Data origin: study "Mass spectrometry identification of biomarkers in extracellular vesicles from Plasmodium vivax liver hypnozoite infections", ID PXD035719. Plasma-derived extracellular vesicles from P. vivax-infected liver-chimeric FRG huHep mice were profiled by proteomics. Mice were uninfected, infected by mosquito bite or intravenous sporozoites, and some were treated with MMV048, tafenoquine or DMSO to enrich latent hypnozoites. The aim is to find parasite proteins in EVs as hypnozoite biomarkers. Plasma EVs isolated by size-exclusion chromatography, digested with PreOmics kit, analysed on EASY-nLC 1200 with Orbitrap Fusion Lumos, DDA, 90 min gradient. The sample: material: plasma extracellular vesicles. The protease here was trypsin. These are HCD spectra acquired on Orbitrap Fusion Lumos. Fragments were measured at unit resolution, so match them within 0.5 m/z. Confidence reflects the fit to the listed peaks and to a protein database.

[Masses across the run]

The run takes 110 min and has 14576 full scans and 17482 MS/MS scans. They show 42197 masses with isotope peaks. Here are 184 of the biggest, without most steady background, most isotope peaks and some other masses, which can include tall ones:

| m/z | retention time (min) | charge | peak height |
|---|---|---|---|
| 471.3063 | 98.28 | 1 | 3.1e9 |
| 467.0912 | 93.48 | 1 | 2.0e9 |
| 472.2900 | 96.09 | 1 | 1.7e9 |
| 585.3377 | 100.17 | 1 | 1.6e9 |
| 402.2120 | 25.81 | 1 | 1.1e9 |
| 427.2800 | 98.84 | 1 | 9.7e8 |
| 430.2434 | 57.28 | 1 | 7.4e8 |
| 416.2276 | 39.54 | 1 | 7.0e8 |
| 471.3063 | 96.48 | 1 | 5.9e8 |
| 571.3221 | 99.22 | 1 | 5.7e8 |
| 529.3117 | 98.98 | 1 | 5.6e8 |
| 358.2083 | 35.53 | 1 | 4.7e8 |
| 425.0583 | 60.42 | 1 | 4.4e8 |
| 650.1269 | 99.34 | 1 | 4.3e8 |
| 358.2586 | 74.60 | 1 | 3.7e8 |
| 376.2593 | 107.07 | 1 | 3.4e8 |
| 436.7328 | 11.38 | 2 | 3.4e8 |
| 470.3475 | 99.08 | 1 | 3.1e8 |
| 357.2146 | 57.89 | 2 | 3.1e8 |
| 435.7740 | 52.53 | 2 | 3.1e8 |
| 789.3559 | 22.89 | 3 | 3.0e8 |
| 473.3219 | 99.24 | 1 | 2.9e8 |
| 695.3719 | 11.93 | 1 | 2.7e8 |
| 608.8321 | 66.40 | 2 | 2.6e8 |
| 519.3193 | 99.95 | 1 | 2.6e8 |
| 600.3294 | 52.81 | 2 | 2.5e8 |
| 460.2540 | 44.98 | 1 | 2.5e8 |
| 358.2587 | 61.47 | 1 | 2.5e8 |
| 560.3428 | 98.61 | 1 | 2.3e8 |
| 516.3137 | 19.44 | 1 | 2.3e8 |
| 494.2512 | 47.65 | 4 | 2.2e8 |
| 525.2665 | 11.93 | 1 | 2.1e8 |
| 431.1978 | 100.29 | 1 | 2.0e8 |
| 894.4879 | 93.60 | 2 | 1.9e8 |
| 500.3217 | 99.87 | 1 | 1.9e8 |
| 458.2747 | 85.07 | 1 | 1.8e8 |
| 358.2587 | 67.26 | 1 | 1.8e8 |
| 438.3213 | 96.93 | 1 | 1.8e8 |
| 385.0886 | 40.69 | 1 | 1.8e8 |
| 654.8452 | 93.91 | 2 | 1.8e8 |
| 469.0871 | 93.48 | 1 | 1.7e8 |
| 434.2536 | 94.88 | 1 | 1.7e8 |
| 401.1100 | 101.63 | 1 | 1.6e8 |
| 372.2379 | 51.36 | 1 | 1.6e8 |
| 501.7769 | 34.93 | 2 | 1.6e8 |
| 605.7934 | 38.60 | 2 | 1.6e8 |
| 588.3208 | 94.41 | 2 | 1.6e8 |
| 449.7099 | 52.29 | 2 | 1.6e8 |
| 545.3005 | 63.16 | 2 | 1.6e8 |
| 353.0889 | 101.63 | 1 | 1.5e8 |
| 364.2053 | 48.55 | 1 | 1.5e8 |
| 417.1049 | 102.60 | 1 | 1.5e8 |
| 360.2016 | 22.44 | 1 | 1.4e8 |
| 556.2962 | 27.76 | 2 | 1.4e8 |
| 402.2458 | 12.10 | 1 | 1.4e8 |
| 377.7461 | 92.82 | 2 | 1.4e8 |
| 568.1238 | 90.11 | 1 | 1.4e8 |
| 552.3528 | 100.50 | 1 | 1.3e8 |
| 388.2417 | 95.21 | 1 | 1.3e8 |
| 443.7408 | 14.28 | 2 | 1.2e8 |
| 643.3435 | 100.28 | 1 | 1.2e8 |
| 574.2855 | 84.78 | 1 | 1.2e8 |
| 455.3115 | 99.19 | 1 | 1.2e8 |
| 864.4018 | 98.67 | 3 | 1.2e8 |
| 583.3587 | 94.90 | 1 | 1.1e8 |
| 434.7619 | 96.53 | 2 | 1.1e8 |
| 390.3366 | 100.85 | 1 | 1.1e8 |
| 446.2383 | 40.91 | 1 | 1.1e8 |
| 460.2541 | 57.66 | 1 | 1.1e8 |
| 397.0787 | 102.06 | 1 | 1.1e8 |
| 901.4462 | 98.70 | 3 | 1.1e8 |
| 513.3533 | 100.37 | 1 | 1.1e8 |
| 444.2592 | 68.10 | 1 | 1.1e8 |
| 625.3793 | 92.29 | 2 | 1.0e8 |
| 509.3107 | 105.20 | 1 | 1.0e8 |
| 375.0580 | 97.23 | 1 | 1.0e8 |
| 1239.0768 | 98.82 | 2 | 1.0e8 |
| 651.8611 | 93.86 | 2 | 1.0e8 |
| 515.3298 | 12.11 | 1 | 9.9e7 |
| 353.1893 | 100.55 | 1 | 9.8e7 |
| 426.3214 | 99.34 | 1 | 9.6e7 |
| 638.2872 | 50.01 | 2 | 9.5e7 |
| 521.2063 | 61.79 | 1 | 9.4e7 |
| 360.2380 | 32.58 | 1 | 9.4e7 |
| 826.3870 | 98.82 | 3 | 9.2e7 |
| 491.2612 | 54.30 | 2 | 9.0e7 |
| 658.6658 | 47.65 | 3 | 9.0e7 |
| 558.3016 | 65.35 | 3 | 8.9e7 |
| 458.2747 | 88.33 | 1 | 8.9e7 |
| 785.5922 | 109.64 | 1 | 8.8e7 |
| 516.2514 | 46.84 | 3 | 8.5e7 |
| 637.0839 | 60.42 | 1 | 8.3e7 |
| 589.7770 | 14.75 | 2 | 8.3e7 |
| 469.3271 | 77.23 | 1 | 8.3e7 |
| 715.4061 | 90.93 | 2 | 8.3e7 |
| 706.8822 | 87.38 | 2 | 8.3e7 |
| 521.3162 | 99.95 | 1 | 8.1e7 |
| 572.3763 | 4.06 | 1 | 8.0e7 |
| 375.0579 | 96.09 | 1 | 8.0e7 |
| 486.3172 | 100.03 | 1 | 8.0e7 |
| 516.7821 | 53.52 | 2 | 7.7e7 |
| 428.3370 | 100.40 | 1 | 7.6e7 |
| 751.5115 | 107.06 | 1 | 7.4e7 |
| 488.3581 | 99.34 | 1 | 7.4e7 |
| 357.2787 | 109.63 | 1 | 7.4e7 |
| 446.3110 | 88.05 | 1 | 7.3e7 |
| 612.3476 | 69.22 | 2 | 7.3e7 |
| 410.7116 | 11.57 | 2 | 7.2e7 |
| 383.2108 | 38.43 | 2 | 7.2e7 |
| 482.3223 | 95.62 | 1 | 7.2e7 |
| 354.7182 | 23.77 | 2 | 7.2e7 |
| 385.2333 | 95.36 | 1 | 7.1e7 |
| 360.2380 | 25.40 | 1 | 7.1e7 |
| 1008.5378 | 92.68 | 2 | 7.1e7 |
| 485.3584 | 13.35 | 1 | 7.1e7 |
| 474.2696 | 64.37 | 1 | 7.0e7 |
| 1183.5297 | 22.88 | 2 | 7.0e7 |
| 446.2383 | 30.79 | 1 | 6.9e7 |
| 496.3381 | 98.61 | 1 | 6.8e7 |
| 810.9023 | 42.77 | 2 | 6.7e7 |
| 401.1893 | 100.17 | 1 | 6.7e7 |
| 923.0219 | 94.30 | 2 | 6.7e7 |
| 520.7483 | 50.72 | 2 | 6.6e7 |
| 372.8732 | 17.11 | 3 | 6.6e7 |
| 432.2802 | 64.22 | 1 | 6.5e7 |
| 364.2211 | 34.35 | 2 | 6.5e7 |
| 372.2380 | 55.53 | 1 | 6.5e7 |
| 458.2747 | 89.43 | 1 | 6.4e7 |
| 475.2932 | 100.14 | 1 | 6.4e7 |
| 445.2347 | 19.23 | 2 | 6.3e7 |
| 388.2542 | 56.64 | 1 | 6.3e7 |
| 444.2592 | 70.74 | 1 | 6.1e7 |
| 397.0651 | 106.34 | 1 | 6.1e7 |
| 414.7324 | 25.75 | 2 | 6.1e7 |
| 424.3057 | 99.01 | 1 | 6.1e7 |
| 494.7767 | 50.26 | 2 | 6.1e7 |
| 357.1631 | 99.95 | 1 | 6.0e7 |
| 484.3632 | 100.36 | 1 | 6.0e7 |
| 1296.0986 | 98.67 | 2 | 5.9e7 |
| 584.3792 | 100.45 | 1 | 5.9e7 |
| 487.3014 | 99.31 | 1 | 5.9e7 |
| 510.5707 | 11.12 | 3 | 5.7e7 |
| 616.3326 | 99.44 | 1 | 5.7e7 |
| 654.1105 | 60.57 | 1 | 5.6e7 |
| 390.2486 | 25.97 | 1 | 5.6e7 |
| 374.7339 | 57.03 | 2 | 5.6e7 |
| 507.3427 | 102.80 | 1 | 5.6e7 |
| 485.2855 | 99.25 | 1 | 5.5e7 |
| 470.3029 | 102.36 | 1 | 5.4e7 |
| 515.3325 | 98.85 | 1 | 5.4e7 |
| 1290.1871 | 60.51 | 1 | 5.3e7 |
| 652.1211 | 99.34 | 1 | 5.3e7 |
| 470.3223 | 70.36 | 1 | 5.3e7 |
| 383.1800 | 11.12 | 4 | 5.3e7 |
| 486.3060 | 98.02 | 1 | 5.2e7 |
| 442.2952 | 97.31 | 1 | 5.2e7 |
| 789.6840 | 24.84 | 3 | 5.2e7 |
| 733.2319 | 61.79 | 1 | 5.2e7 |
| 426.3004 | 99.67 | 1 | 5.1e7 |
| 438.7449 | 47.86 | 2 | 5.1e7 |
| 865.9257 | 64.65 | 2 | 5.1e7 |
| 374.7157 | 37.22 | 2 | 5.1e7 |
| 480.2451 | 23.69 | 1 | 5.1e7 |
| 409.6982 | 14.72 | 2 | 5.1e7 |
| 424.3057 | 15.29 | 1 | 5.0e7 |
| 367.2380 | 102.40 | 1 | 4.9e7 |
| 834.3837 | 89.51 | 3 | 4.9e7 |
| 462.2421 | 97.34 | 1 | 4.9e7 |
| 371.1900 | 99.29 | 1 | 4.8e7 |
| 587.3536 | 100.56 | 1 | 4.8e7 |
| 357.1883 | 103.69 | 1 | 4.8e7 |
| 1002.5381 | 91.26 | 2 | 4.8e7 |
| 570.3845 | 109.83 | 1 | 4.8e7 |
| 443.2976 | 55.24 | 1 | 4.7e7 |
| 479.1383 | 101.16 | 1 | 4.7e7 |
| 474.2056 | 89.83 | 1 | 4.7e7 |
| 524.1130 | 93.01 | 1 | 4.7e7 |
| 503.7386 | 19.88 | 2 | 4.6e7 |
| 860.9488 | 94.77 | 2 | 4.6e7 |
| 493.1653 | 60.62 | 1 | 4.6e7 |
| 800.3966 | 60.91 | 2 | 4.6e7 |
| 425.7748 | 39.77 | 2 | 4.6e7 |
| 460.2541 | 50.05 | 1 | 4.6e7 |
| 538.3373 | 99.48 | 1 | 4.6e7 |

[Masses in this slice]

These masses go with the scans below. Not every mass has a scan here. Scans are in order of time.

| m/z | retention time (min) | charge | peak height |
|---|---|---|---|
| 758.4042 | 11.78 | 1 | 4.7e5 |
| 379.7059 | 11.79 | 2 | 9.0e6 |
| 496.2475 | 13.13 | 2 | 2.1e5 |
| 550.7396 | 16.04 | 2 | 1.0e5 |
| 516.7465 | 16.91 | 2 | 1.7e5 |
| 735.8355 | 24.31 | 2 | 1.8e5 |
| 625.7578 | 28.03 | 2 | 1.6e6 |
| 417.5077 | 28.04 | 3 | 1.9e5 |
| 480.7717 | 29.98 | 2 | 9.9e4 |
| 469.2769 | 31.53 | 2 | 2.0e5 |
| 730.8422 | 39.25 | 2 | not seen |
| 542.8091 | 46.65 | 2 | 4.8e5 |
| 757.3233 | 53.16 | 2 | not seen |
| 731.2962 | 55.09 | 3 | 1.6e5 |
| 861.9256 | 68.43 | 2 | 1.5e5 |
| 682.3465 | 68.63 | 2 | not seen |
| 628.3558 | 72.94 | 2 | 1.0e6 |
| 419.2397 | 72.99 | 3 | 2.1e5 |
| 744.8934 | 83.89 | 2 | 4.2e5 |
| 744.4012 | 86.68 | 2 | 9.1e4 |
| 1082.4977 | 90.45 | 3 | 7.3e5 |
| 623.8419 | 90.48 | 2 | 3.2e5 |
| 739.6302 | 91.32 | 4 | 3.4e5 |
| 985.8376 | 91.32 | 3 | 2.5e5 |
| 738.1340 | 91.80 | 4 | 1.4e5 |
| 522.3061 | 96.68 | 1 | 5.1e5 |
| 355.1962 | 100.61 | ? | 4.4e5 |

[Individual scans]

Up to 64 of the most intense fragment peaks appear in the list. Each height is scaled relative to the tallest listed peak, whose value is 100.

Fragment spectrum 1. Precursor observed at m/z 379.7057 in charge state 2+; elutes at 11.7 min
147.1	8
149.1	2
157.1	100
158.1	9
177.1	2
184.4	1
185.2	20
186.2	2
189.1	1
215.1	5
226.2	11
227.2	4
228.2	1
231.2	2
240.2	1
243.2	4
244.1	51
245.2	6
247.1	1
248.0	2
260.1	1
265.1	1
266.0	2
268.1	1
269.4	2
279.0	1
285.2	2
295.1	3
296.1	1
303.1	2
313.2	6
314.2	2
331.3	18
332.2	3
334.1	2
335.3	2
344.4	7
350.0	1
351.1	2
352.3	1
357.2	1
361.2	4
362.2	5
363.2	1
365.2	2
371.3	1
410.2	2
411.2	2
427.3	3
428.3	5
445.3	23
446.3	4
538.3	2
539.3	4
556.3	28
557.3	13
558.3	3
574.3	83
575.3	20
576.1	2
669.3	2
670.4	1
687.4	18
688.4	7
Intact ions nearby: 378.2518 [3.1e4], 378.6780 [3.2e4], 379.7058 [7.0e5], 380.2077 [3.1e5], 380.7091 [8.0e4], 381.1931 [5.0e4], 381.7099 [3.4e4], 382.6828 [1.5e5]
Top candidate: ALENSPK
How sure: near certain
Fragment matches: 157.1 a(2), 574.3 y(5), 244.1 y(2), 556.3 y(5)-H2O, 445.3 y(4), 575.3 y(5) isotope, 185.2 b(2), 331.3 y(3), 687.4 y(6), 226.2 y(2)-H2O, 147.1 y(1), 344.4 y(6)++, 688.4 y(6) isotope, 313.2 y(3)-H2O, 446.3 y(4) isotope, 427.3 y(4)-H2O

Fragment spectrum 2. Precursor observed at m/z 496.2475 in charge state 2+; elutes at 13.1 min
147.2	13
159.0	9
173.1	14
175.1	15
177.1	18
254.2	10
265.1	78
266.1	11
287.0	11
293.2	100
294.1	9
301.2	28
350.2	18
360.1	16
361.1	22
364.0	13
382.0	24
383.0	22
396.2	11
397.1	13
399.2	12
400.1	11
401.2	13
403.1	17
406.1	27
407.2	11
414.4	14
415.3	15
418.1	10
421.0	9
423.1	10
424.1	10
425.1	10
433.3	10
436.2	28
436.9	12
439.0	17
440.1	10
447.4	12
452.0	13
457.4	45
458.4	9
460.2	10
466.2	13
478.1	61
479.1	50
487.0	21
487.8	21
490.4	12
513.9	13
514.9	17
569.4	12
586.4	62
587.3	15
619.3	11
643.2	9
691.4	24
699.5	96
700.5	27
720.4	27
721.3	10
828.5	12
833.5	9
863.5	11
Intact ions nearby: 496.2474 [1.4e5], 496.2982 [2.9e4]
Top candidate: M[Dioxidation]ELERPGK
How sure: very likely
Fragment matches: 293.2 b(2), 699.5 y(6), 265.1 a(2), 586.4 y(5), 457.4 y(4), 301.2 y(3), 700.5 y(6) isotope, 406.1 b(3), 691.4 b(5), 350.2 y(6)++, 587.3 y(5) isotope, 147.2 y(1), 828.5 y(7), 458.4 y(4) isotope

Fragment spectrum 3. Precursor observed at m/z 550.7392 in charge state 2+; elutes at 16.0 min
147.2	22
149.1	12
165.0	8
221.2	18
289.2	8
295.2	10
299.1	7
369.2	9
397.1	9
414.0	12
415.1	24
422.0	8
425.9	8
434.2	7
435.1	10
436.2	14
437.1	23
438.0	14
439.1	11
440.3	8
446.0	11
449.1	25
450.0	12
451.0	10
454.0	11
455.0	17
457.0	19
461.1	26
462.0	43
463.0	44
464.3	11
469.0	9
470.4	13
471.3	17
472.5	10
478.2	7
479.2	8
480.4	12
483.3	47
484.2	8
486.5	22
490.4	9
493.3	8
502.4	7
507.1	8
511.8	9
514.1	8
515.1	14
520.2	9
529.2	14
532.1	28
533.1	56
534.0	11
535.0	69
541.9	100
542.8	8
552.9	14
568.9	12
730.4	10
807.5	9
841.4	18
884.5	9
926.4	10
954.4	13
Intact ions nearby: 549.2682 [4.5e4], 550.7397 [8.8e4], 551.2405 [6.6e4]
Top candidate: ESDEETQIK, carrying a sodium ion in place of a proton (+21.982 Da) at an undetermined site
How sure: very likely
Fragment matches: 541.9 precursor-H2O++, 483.3 b(4), 486.5 y(8)++, 147.2 y(1), 841.4 b(7), 471.3 y(4)-H2O, 954.4 b(8), 730.4 y(6)-NH3, 884.5 y(7), 484.2 b(4) isotope

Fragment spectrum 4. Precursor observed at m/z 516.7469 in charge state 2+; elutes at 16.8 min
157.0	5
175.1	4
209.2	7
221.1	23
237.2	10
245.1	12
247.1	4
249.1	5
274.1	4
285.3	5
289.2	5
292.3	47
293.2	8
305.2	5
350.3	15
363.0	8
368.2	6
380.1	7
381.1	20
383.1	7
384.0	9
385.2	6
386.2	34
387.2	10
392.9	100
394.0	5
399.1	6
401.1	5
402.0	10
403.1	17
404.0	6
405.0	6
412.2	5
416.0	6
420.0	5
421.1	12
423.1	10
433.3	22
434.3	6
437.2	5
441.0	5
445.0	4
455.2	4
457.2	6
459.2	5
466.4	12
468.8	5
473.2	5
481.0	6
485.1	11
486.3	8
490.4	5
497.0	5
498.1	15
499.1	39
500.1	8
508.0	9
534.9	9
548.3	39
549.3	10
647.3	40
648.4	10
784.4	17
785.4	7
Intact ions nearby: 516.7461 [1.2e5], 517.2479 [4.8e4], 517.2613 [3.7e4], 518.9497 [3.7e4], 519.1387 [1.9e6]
Top candidate: TFHVN[Deamidated]SGNR
How sure: very likely
Could also be: TFHVNSGN[Deamidated]R [long shot]
Fragment matches, taking the likeliest candidate: 392.9 y(7)++, 647.3 y(6), 548.3 y(5), 386.2 b(3), 221.1 a(2), 433.3 y(4), 784.4 y(7), 466.4 y(8)++, 549.3 y(5) isotope, 387.2 b(3) isotope, 648.4 y(6) isotope, 508.0 precursor-H2O++, 785.4 y(7) isotope, 434.3 y(4) isotope, 368.2 b(3)-H2O, 289.2 y(2), 249.1 b(2), 175.1 y(1)

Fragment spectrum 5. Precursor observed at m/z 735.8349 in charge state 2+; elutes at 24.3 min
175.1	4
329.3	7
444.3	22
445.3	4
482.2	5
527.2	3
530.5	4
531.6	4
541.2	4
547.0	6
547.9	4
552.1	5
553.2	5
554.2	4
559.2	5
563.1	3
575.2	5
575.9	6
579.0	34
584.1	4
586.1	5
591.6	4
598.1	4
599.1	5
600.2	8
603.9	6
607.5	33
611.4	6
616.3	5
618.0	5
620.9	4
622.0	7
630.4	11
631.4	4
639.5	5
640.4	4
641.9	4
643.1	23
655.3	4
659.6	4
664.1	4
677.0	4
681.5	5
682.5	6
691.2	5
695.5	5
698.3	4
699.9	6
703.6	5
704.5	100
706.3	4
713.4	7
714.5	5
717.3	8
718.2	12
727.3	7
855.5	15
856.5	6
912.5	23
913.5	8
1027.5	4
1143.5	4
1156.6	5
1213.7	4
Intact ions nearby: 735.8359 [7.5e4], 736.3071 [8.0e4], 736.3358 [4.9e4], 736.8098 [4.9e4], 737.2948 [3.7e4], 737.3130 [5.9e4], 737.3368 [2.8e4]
Top candidate: GEAGPM[Oxidation]GPQGEP[Oxidation]GVR
How sure: likely
Fragment matches: 579.0 y(11)++, 607.5 y(12)++, 912.5 y(9), 643.1 y(13)++, 444.3 y(4), 855.5 y(8), 630.4 y(6), 913.5 y(9) isotope, 713.4 b(8), 856.5 y(8) isotope, 1156.6 y(11), 559.2 b(6), 616.3 b(7), 541.2 b(6)-H2O, 1027.5 b(11), 175.1 y(1), 1213.7 y(12), 631.4 y(6) isotope, 530.5 y(10)++, 445.3 y(4) isotope

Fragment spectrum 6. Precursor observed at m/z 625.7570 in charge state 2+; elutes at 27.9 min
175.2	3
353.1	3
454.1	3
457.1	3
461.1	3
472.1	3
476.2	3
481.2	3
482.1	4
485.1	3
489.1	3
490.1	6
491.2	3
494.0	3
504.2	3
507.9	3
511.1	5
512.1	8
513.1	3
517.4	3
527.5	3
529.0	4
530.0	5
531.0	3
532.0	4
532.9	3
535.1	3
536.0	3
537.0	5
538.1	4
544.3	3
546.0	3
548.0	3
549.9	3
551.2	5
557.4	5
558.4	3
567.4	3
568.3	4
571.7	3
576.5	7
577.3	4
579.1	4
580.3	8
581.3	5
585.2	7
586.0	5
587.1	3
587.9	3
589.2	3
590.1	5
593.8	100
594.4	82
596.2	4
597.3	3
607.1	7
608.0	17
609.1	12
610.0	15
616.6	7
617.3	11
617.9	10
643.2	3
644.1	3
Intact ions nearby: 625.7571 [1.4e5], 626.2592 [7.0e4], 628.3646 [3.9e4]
Top candidate: no reliable match

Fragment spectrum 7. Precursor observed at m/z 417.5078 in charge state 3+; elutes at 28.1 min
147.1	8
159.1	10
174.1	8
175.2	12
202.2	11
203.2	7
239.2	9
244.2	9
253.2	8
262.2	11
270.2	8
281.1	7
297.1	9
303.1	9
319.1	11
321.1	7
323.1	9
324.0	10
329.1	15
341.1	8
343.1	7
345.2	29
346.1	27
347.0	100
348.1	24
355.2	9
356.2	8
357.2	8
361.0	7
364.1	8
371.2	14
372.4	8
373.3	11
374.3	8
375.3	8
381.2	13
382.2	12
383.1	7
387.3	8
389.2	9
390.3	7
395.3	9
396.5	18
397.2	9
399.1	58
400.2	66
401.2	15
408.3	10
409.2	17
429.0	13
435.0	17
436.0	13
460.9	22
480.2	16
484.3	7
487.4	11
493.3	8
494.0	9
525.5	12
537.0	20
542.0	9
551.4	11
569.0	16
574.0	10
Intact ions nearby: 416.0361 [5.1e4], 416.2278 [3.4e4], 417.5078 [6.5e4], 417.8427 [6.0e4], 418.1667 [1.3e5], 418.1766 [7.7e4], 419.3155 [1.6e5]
Top candidate: no peptide assigned

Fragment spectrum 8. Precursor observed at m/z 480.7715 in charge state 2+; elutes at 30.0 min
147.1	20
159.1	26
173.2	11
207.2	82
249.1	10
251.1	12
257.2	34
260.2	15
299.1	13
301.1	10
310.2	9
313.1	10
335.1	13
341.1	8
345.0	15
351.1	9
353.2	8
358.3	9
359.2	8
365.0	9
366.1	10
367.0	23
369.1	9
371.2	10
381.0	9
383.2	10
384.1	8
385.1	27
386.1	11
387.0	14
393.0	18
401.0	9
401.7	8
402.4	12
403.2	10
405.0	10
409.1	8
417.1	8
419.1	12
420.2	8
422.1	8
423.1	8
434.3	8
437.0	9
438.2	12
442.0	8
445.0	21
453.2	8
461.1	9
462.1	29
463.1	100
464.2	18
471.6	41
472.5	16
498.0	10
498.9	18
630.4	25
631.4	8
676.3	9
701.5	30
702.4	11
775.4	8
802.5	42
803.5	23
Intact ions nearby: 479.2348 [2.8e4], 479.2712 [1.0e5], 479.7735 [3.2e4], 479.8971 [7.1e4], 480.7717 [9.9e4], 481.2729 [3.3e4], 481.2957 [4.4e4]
Top candidate: SATAQEIIK
How sure: near certain
Fragment matches: 802.5 y(7), 471.6 precursor-H2O++, 701.5 y(6), 159.1 b(2), 630.4 y(5), 803.5 y(7) isotope, 147.1 y(1), 260.2 b(3) or y(2), 702.4 y(6) isotope, 313.1 b(4)-H2O, 631.4 y(5) isotope

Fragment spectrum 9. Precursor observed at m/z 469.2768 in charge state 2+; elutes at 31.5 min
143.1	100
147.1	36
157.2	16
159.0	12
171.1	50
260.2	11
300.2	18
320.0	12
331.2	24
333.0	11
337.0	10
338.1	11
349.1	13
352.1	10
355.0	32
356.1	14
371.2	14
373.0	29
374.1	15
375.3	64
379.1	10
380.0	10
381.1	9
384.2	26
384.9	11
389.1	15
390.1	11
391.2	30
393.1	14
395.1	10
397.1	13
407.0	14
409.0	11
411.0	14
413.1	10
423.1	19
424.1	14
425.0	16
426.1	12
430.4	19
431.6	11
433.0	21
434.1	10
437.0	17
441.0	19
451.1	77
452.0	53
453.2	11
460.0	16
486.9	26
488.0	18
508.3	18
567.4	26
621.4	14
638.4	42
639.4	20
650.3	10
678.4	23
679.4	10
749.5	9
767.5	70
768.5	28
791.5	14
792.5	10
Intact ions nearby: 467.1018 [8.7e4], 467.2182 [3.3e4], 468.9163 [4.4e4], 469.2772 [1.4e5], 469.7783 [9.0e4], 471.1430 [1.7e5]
Top candidate: GLEAHVALK
How sure: near certain
Fragment matches: 143.1 a(2), 767.5 y(7), 171.1 b(2), 638.4 y(6), 147.1 y(1), 768.5 y(7) isotope, 384.2 y(7)++, 567.4 y(5), 331.2 y(3), 678.4 b(7), 639.4 y(6) isotope, 441.0 y(8)++, 430.4 y(4), 508.3 b(5), 300.2 b(3), 371.2 b(4), 791.5 b(8), 621.4 y(6)-NH3, 320.0 y(6)++, 260.2 y(2), 679.4 b(7) isotope, 749.5 y(7)-H2O

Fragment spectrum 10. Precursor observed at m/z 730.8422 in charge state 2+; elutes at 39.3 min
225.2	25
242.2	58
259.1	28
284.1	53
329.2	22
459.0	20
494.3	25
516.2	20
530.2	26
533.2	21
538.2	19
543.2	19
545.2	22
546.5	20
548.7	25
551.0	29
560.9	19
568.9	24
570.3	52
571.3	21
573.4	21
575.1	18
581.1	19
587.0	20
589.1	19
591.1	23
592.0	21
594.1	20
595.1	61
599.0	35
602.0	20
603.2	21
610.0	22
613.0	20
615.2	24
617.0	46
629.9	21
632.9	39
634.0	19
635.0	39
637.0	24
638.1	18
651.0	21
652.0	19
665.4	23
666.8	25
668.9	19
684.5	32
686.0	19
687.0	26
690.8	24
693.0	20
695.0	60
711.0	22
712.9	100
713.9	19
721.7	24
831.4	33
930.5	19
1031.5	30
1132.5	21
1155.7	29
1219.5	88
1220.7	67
Top candidate: LQSTTVM[Oxidation]NPYM[Dioxidation]K
How sure: very likely
Fragment matches: 1219.5 y(10), 1220.7 y(10) isotope, 242.2 b(2), 570.3 y(4), 831.4 y(6), 684.5 y(5), 1031.5 y(8), 225.2 b(2)-NH3, 329.2 b(3), 571.3 y(4) isotope, 1132.5 y(9), 930.5 y(7)

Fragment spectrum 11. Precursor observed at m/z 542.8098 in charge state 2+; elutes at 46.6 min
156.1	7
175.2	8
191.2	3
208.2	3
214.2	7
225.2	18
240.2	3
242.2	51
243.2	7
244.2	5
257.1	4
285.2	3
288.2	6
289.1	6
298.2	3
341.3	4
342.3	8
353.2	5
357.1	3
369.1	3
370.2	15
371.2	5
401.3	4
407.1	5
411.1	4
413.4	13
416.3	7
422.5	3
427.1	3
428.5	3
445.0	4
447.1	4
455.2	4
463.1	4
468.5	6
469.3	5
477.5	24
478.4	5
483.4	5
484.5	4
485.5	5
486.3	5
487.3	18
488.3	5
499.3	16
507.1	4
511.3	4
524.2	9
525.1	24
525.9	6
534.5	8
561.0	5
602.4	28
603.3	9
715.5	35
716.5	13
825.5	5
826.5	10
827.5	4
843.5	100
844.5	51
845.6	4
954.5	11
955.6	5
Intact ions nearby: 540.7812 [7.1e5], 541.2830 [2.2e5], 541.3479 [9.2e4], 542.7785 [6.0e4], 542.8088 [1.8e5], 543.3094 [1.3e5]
Top candidate: LQQLDAQLR
How sure: near certain
Fragment matches: 843.5 y(7), 844.5 y(7) isotope, 242.2 b(2), 715.5 y(6), 602.4 y(5), 477.5 y(8)-H2O++, 487.3 y(4), 225.2 b(2)-NH3, 370.2 b(3), 413.4 y(7)-H2O++, 716.5 y(6) isotope, 954.5 y(8)-NH3, 826.5 y(7)-NH3, 603.3 y(5) isotope, 342.3 a(3), 175.2 y(1), 416.3 y(3), 214.2 a(2), 288.2 y(2), 825.5 y(7)-H2O, 486.3 y(8)++, 483.4 b(4), 353.2 b(3)-NH3, 955.6 y(8)-NH3 isotope, 488.3 y(4) isotope, 371.2 b(3) isotope, 827.5 y(7)-NH3 isotope

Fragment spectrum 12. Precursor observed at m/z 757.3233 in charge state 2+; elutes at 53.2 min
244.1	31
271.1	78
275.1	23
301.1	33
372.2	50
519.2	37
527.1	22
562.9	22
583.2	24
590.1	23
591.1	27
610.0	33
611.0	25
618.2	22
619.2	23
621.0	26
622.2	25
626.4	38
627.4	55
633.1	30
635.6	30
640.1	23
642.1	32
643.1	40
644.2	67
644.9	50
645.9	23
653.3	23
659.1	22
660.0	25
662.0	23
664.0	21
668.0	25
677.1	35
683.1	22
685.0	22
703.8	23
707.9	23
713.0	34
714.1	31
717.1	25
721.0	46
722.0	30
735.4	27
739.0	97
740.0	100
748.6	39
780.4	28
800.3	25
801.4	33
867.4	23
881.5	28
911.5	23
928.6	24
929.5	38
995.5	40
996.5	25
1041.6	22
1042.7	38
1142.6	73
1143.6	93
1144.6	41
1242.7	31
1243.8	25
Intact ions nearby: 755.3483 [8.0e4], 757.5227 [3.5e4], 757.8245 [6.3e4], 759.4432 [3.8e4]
Top candidate: SGVQM[Oxidation]NTNFFHES
How sure: near certain
Fragment matches: 1142.6 y(9), 372.2 y(3) or b(4), 995.5 y(8), 748.6 precursor-H2O++, 519.2 y(4) or b(5), 244.1 b(3), 881.5 y(7), 780.4 y(6), 996.5 y(8) isotope

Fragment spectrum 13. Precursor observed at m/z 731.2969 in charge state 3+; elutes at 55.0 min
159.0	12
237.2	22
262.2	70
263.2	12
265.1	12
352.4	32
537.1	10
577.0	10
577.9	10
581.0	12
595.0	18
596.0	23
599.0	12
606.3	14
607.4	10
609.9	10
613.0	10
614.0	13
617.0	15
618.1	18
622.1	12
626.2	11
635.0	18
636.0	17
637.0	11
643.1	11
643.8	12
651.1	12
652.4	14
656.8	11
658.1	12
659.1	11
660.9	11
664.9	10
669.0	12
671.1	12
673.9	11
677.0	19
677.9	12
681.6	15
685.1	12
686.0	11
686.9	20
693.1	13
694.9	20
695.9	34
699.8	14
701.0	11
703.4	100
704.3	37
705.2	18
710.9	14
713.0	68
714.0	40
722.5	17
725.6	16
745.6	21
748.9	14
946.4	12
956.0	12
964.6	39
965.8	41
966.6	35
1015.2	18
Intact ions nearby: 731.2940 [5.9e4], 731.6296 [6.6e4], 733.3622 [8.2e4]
Top candidate: YTYNYEAESSSGVPGTADSR with a calcium ion in place of two protons (+37.947 Da); the site is not settled
How sure: toss-up
Fragment matches: 703.4 y(7), 262.2 y(2), 965.8 b(18)++, 964.6 y(18)++, 704.3 y(7) isotope, 695.9 b(12)++, 352.4 y(7)++, 237.2 a(2), 745.6 b(13)++, 686.9 b(12)-H2O++, 1015.2 y(19)++, 725.6 precursor-H2O+++, 606.3 y(6), 946.4 y(10), 265.1 b(2), 660.9 y(14)++

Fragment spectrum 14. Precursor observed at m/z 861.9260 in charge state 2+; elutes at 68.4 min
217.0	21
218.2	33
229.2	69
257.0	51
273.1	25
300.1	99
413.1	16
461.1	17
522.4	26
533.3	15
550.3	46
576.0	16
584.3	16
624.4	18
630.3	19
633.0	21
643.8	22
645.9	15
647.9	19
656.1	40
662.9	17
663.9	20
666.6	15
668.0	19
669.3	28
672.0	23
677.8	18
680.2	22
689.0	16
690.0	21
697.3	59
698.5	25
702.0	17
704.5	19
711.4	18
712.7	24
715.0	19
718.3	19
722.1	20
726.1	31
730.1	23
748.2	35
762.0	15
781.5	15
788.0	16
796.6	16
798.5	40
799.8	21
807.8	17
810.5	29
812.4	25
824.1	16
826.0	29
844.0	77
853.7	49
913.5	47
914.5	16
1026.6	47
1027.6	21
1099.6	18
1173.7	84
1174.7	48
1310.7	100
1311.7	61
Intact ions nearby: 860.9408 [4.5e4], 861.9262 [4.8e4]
Top candidate: NNALHFLTTSYNEAK
How sure: near certain
Fragment matches: 1310.7 y(11), 300.1 b(3), 1173.7 y(10), 229.2 b(2), 1311.7 y(11) isotope, 697.3 b(6), 1174.7 y(10) isotope, 1026.6 y(9), 913.5 y(8), 550.3 b(5), 656.1 y(11)++, 748.2 y(13)++, 218.2 y(2), 810.5 b(7), 669.3 a(6), 522.4 a(5), 812.4 y(7), 712.7 y(12)++, 1027.6 y(9) isotope, 711.4 y(6), 1099.6 b(10), 624.4 y(5), 914.5 y(8) isotope, 413.1 b(4), 689.0 b(12)++, 533.3 b(5)-NH3

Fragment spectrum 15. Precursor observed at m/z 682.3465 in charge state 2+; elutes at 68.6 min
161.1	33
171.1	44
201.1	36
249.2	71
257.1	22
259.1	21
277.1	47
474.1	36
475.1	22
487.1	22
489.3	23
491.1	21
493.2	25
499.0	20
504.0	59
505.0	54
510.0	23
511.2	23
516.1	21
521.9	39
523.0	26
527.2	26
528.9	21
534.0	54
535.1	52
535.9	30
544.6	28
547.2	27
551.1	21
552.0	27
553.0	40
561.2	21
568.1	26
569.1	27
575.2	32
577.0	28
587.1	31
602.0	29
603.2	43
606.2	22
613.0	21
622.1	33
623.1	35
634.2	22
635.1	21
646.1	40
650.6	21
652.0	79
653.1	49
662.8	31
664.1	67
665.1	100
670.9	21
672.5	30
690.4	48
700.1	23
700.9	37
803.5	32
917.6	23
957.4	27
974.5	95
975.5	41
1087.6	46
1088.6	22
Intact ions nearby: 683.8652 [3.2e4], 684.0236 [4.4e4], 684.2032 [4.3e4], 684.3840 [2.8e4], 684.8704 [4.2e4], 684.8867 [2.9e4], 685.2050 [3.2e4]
Top candidate: EFLGNLDNNSLK
How sure: very likely
Fragment matches: 974.5 y(9), 249.2 a(2), 690.4 y(6), 277.1 b(2), 1087.6 y(10), 975.5 y(9) isotope, 575.2 y(5), 803.5 y(7), 544.6 y(10)++, 957.4 y(9)-NH3, 917.6 y(8), 1088.6 y(10) isotope, 259.1 b(2)-H2O, 561.2 b(5)

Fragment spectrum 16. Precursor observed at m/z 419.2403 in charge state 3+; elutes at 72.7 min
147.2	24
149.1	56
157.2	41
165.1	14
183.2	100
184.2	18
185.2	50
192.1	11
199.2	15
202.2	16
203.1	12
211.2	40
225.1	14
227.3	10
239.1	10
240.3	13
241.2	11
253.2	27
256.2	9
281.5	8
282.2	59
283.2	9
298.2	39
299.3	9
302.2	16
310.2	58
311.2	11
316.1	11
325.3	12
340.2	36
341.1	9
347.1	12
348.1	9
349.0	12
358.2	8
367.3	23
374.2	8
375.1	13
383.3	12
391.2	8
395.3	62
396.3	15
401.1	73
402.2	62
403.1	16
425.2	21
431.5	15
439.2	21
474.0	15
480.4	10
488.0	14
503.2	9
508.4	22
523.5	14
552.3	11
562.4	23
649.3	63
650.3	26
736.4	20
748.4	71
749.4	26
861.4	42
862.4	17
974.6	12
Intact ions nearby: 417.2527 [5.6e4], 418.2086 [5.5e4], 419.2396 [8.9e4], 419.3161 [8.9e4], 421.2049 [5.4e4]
Top candidate: PLALIVSHDYK
How sure: near certain
Fragment matches: 183.2 a(2), 748.4 y(6), 649.3 y(5), 395.3 b(4), 282.2 b(3), 310.2 y(2), 861.4 y(7), 211.2 b(2), 749.4 y(6) isotope, 650.3 y(5) isotope, 147.2 y(1), 367.3 a(4), 562.4 y(4), 508.4 b(5), 425.2 y(3), 862.4 y(7) isotope, 396.3 b(4) isotope, 474.0 b(9)++, 431.5 y(7)++, 523.5 y(9)++, 488.0 y(8)++, 974.6 y(8), 325.3 y(5)++

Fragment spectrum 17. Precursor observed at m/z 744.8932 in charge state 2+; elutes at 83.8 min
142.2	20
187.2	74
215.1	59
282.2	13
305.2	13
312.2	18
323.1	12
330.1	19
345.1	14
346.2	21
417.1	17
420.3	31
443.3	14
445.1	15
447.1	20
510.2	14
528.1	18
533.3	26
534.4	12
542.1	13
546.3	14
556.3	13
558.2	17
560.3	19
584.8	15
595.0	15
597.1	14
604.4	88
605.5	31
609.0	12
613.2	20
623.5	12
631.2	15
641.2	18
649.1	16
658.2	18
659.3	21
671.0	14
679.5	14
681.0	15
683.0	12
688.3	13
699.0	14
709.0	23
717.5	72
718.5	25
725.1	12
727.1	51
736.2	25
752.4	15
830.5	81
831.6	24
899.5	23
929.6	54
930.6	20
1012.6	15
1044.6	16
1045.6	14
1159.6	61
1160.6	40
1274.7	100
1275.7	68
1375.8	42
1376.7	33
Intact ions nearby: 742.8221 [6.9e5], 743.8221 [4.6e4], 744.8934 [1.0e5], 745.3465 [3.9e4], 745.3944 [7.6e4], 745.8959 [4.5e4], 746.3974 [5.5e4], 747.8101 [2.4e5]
Top candidate: ITDN[Deamidated]DVLIAIDSAK
How sure: near certain
Fragment matches: 1274.7 y(12), 604.4 y(6), 830.5 y(8), 187.2 a(2), 717.5 y(7), 1275.7 y(12) isotope, 1159.6 y(11), 215.1 b(2), 929.6 y(9), 1375.8 y(13), 1160.6 y(11) isotope, 1376.7 y(13) isotope, 420.3 y(4), 605.5 y(6) isotope, 533.3 y(5), 736.2 precursor-H2O++, 718.5 y(7) isotope, 831.6 y(8) isotope, 659.3 b(6), 930.6 y(9) isotope, 560.3 b(5), 330.1 b(3), 312.2 b(3)-H2O, 641.2 b(6)-H2O, 417.1 a(4), 1044.6 y(10), 445.1 b(4), 688.3 y(13)++, 305.2 y(3), 534.4 y(5) isotope

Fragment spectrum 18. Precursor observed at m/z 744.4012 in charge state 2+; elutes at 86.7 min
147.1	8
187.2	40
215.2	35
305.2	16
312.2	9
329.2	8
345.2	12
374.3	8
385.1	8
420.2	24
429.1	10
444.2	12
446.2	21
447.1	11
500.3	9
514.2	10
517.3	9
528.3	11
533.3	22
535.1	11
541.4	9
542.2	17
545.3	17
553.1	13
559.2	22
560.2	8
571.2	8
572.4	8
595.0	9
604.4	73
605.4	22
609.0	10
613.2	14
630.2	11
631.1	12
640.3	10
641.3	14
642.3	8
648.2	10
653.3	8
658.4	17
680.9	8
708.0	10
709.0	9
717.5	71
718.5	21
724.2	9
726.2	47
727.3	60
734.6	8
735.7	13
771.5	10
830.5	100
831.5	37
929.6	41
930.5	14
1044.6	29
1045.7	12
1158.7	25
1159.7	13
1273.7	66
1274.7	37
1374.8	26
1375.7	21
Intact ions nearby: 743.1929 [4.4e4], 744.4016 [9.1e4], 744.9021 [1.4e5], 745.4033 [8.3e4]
Compared with scan 17, the neutral mass is about 0.98 Da lighter. Shared peaks include that scan's y(3), y(4), y(5), y(6), y(7), y(8), y(9) and y(10).
Top candidate: ITDNDVLIAIDSAK
How sure: near certain
Fragment matches: 830.5 y(8), 604.4 y(6), 717.5 y(7), 1273.7 y(12), 929.6 y(9), 187.2 a(2), 831.5 y(8) isotope, 1274.7 y(12) isotope, 215.2 b(2), 1044.6 y(10), 1374.8 y(13), 1158.7 y(11), 420.2 y(4), 559.2 b(5), 605.4 y(6) isotope, 533.3 y(5), 1375.7 y(13) isotope, 718.5 y(7) isotope, 542.2 b(5)-NH3, 658.4 b(6), 305.2 y(3), 641.3 b(6)-NH3, 930.5 y(9) isotope, 1159.7 y(11) isotope, 735.7 precursor-H2O++, 444.2 b(4), 1045.7 y(10) isotope, 771.5 b(7), 640.3 b(6)-H2O, 541.4 b(5)-H2O, 312.2 b(3)-H2O, 560.2 b(5) isotope, 147.1 y(1), 642.3 b(6)-NH3 isotope

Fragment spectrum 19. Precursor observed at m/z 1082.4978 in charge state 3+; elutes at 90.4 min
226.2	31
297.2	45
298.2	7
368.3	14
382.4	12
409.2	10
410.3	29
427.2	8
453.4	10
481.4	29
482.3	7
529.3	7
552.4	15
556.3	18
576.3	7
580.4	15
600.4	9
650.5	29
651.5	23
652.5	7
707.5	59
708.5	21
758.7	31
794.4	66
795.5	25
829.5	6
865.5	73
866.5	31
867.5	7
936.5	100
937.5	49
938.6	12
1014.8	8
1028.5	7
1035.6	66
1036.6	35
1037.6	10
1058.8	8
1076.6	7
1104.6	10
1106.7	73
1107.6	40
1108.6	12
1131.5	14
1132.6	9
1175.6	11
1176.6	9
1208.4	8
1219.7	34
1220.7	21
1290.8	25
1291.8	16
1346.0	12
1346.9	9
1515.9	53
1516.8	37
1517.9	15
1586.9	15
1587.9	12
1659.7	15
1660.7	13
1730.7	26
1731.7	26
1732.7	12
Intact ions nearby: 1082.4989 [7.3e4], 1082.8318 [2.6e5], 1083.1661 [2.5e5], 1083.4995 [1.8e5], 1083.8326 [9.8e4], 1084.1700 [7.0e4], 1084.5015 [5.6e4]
Top candidate: FC[Trioxidation]QEFQHYPAM[Oxidation]GGVAPQALAVAASGPGSSFR
How sure: likely
Fragment matches: 936.5 y(10), 1106.7 y(12), 865.5 y(9), 794.4 y(8), 1035.6 y(11), 707.5 y(7), 1515.9 y(16), 937.5 y(10) isotope, 1107.6 y(12) isotope, 1516.8 y(16) isotope, 1036.6 y(11) isotope, 1219.7 y(13), 758.7 y(16)++, 866.5 y(9) isotope, 650.5 y(6) or b(10)++, 1730.7 b(15), 1731.7 b(15) isotope, 795.5 y(8) isotope, 1290.8 y(14), 708.5 y(7) isotope, 1220.7 y(13) isotope, 556.3 b(4), 1291.8 y(14) isotope, 1586.9 y(17), 1659.7 b(14), 1131.5 b(8), 1660.7 b(14) isotope, 1346.0 y(27)++, 1587.9 y(17) isotope, 409.2 y(3) or b(3)-H2O, 1132.6 b(8) isotope, 427.2 b(3), 1208.4 y(25)++, 1076.6 precursor-H2O+++

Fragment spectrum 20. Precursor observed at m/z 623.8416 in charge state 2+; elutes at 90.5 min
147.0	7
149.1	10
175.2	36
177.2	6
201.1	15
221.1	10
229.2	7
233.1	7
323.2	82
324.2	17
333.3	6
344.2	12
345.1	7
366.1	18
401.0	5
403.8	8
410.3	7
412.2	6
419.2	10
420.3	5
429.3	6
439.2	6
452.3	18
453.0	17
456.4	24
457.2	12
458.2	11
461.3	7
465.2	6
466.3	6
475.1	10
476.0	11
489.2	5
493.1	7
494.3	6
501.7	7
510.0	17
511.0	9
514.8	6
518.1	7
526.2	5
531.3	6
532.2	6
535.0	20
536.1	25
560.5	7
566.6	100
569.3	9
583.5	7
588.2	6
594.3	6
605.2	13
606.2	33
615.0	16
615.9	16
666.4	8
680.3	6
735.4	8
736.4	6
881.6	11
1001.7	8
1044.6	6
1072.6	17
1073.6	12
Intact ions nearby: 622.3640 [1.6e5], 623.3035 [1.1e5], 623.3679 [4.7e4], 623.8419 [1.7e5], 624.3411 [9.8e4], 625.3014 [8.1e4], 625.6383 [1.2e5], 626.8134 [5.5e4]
Top candidate: DLDVVNIPLAR + a sodium ion in place of a proton (+21.982 Da) (site open)
How sure: very likely
Fragment matches: 566.6 y(10)++, 175.2 y(1), 456.4 y(4), 366.1 b(3), 510.0 y(9)++, 1072.6 b(10), 615.0 precursor-H2O++, 201.1 a(2), 1073.6 b(10) isotope, 881.6 y(8), 569.3 y(5), 666.4 y(6)-NH3, 465.2 b(4), 1044.6 a(10)

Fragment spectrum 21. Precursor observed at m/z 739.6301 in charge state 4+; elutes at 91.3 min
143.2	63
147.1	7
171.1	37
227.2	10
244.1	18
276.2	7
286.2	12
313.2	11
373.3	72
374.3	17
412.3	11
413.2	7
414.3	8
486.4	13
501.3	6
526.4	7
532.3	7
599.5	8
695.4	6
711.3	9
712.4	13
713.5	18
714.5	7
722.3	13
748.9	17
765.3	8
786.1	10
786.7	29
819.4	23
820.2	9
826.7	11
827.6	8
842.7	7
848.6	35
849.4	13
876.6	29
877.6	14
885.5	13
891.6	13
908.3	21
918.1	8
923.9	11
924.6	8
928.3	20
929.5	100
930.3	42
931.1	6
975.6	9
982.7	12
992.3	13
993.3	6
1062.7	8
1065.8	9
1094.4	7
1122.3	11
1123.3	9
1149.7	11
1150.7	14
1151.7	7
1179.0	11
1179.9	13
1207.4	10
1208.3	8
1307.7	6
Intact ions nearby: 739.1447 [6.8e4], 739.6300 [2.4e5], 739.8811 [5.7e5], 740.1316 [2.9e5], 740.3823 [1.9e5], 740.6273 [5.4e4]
Top candidate: AVDQSVLLM[Oxidation]KPDAELSASSVYNLLPEK with a sodium ion in place of a proton (+21.982 Da); the site is not settled
How sure: very likely
Fragment matches: 929.5 y(25)+++, 373.3 y(3), 143.2 a(2), 171.1 b(2), 848.6 y(23)+++, 786.7 y(14)++, 876.6 y(7), 819.4 y(22)+++, 928.3 y(17)++, 713.5 y(6), 374.3 y(3) isotope, 877.6 y(7) isotope, 486.4 y(4), 992.3 y(18)++, 286.2 b(3), 1179.0 y(21)++ or b(22)++, 1149.7 y(10), 1122.3 y(20)++ or b(21)++, 826.7 b(8), 1065.8 y(19)++, 711.3 y(13)++, 975.6 y(8), 414.3 b(4), 599.5 y(5), 1062.7 y(9), 276.2 y(2), 147.1 y(1), 714.5 y(6) isotope, 501.3 b(5), 1307.7 y(12)

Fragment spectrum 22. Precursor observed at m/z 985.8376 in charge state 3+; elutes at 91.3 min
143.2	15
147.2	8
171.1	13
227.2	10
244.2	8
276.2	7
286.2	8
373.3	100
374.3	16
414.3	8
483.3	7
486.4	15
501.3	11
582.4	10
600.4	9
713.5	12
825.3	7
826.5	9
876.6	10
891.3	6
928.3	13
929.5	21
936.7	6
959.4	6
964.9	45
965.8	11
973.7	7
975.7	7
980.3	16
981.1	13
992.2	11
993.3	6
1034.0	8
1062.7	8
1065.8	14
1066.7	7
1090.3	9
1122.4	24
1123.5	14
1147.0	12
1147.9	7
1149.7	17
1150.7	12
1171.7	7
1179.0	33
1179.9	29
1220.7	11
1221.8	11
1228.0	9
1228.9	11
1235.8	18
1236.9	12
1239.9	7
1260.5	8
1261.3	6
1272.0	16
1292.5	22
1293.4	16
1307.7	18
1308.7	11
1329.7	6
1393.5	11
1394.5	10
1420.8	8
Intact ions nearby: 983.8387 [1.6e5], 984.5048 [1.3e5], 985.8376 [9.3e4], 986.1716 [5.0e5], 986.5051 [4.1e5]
Same neutral mass as scan 21, in a different charge state and at about the same time. A modification may sit on another residue here, which would move the fragments between the two sites. Recurring here: scan 21's y(8), y(9), y(10), y(12), y(17)++, y(18)++, y(19)++ and y(25)+++.
Top candidate: AVDQSVLLM[Oxidation]KPDAELSASSVYNLLPEK plus a sodium ion in place of a proton (+21.982 Da), site not determined
How sure: very likely
Fragment matches: 373.3 y(3), 1179.0 y(21)++ or b(22)++, 1122.4 y(20)++ or b(21)++, 1292.5 b(24)++, 929.5 y(25)+++, 1307.7 y(12), 1235.8 b(23)++, 1149.7 y(10), 1272.0 y(23)++, 374.3 y(3) isotope, 980.3 precursor-H2O+++, 143.2 a(2), 486.4 y(4), 1065.8 y(19)++, 928.3 y(17)++, 171.1 b(2), 1150.7 y(10) isotope, 713.5 y(6), 1220.7 y(11), 501.3 b(5), 1221.8 y(11) isotope, 1393.5 y(25)++, 1308.7 y(12) isotope, 992.2 y(18)++, 876.6 y(7), 582.4 b(6)-H2O or y(5)-NH3, 600.4 b(6), 826.5 b(8), 1062.7 y(9), 286.2 b(3), 147.2 y(1), 1420.8 y(13), 414.3 b(4), 975.7 y(8), 276.2 y(2), 973.7 b(9), 825.3 b(15)++, 483.3 b(5)-H2O

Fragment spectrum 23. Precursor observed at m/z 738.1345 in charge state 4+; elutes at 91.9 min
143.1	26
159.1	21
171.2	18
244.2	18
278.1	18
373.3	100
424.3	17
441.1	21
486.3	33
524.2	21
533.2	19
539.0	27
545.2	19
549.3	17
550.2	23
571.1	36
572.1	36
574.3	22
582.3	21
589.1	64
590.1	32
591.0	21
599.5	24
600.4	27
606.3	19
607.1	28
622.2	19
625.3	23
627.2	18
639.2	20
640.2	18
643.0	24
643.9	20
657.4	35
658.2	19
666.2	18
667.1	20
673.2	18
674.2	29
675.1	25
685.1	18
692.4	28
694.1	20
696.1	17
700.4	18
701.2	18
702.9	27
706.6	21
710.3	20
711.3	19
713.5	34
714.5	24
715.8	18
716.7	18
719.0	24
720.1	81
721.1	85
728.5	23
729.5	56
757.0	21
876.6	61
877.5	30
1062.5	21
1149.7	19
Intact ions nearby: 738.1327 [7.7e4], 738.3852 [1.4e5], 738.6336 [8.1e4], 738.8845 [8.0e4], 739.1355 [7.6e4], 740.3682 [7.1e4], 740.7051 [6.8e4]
Top candidate: none found

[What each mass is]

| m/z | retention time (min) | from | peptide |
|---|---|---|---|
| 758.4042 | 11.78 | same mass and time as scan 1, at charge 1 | ALENSPK |
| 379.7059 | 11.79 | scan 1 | ALENSPK |
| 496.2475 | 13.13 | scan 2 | M[Dioxidation]ELERPGK |
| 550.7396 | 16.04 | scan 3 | ESDEETQIK, carrying a sodium ion in place of a proton (+21.982 Da) at an undetermined site |
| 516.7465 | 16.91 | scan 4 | TFHVN[Deamidated]SGNR (site uncertain) |
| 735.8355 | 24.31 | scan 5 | GEAGPM[Oxidation]GPQGEP[Oxidation]GVR (uncertain) |
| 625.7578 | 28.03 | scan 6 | unknown |
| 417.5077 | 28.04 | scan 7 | unknown |
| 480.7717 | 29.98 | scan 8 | SATAQEIIK |
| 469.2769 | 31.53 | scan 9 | GLEAHVALK |
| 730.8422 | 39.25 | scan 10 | LQSTTVM[Oxidation]NPYM[Dioxidation]K |
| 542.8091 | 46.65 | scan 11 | LQQLDAQLR |
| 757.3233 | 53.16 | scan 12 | SGVQM[Oxidation]NTNFFHES |
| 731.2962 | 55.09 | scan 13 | YTYNYEAESSSGVPGTADSR plus a calcium ion in place of two protons (+37.947 Da), site not determined (only a guess) |
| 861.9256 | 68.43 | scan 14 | NNALHFLTTSYNEAK |
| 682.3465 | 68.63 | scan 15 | EFLGNLDNNSLK |
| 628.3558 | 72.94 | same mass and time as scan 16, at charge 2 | PLALIVSHDYK |
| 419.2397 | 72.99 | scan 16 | PLALIVSHDYK |
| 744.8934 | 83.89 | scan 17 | ITDN[Deamidated]DVLIAIDSAK |
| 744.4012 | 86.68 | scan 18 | ITDNDVLIAIDSAK |
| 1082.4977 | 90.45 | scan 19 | FC[Trioxidation]QEFQHYPAM[Oxidation]GGVAPQALAVAASGPGSSFR (uncertain) |
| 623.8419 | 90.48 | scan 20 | DLDVVNIPLAR plus a sodium ion in place of a proton (+21.982 Da), site not determined |
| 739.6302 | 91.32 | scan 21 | AVDQSVLLM[Oxidation]KPDAELSASSVYNLLPEK, carrying a sodium ion in place of a proton (+21.982 Da) at an undetermined site |
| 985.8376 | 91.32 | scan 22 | AVDQSVLLM[Oxidation]KPDAELSASSVYNLLPEK plus a sodium ion in place of a proton (+21.982 Da), site not determined |
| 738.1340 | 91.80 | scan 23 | unknown |
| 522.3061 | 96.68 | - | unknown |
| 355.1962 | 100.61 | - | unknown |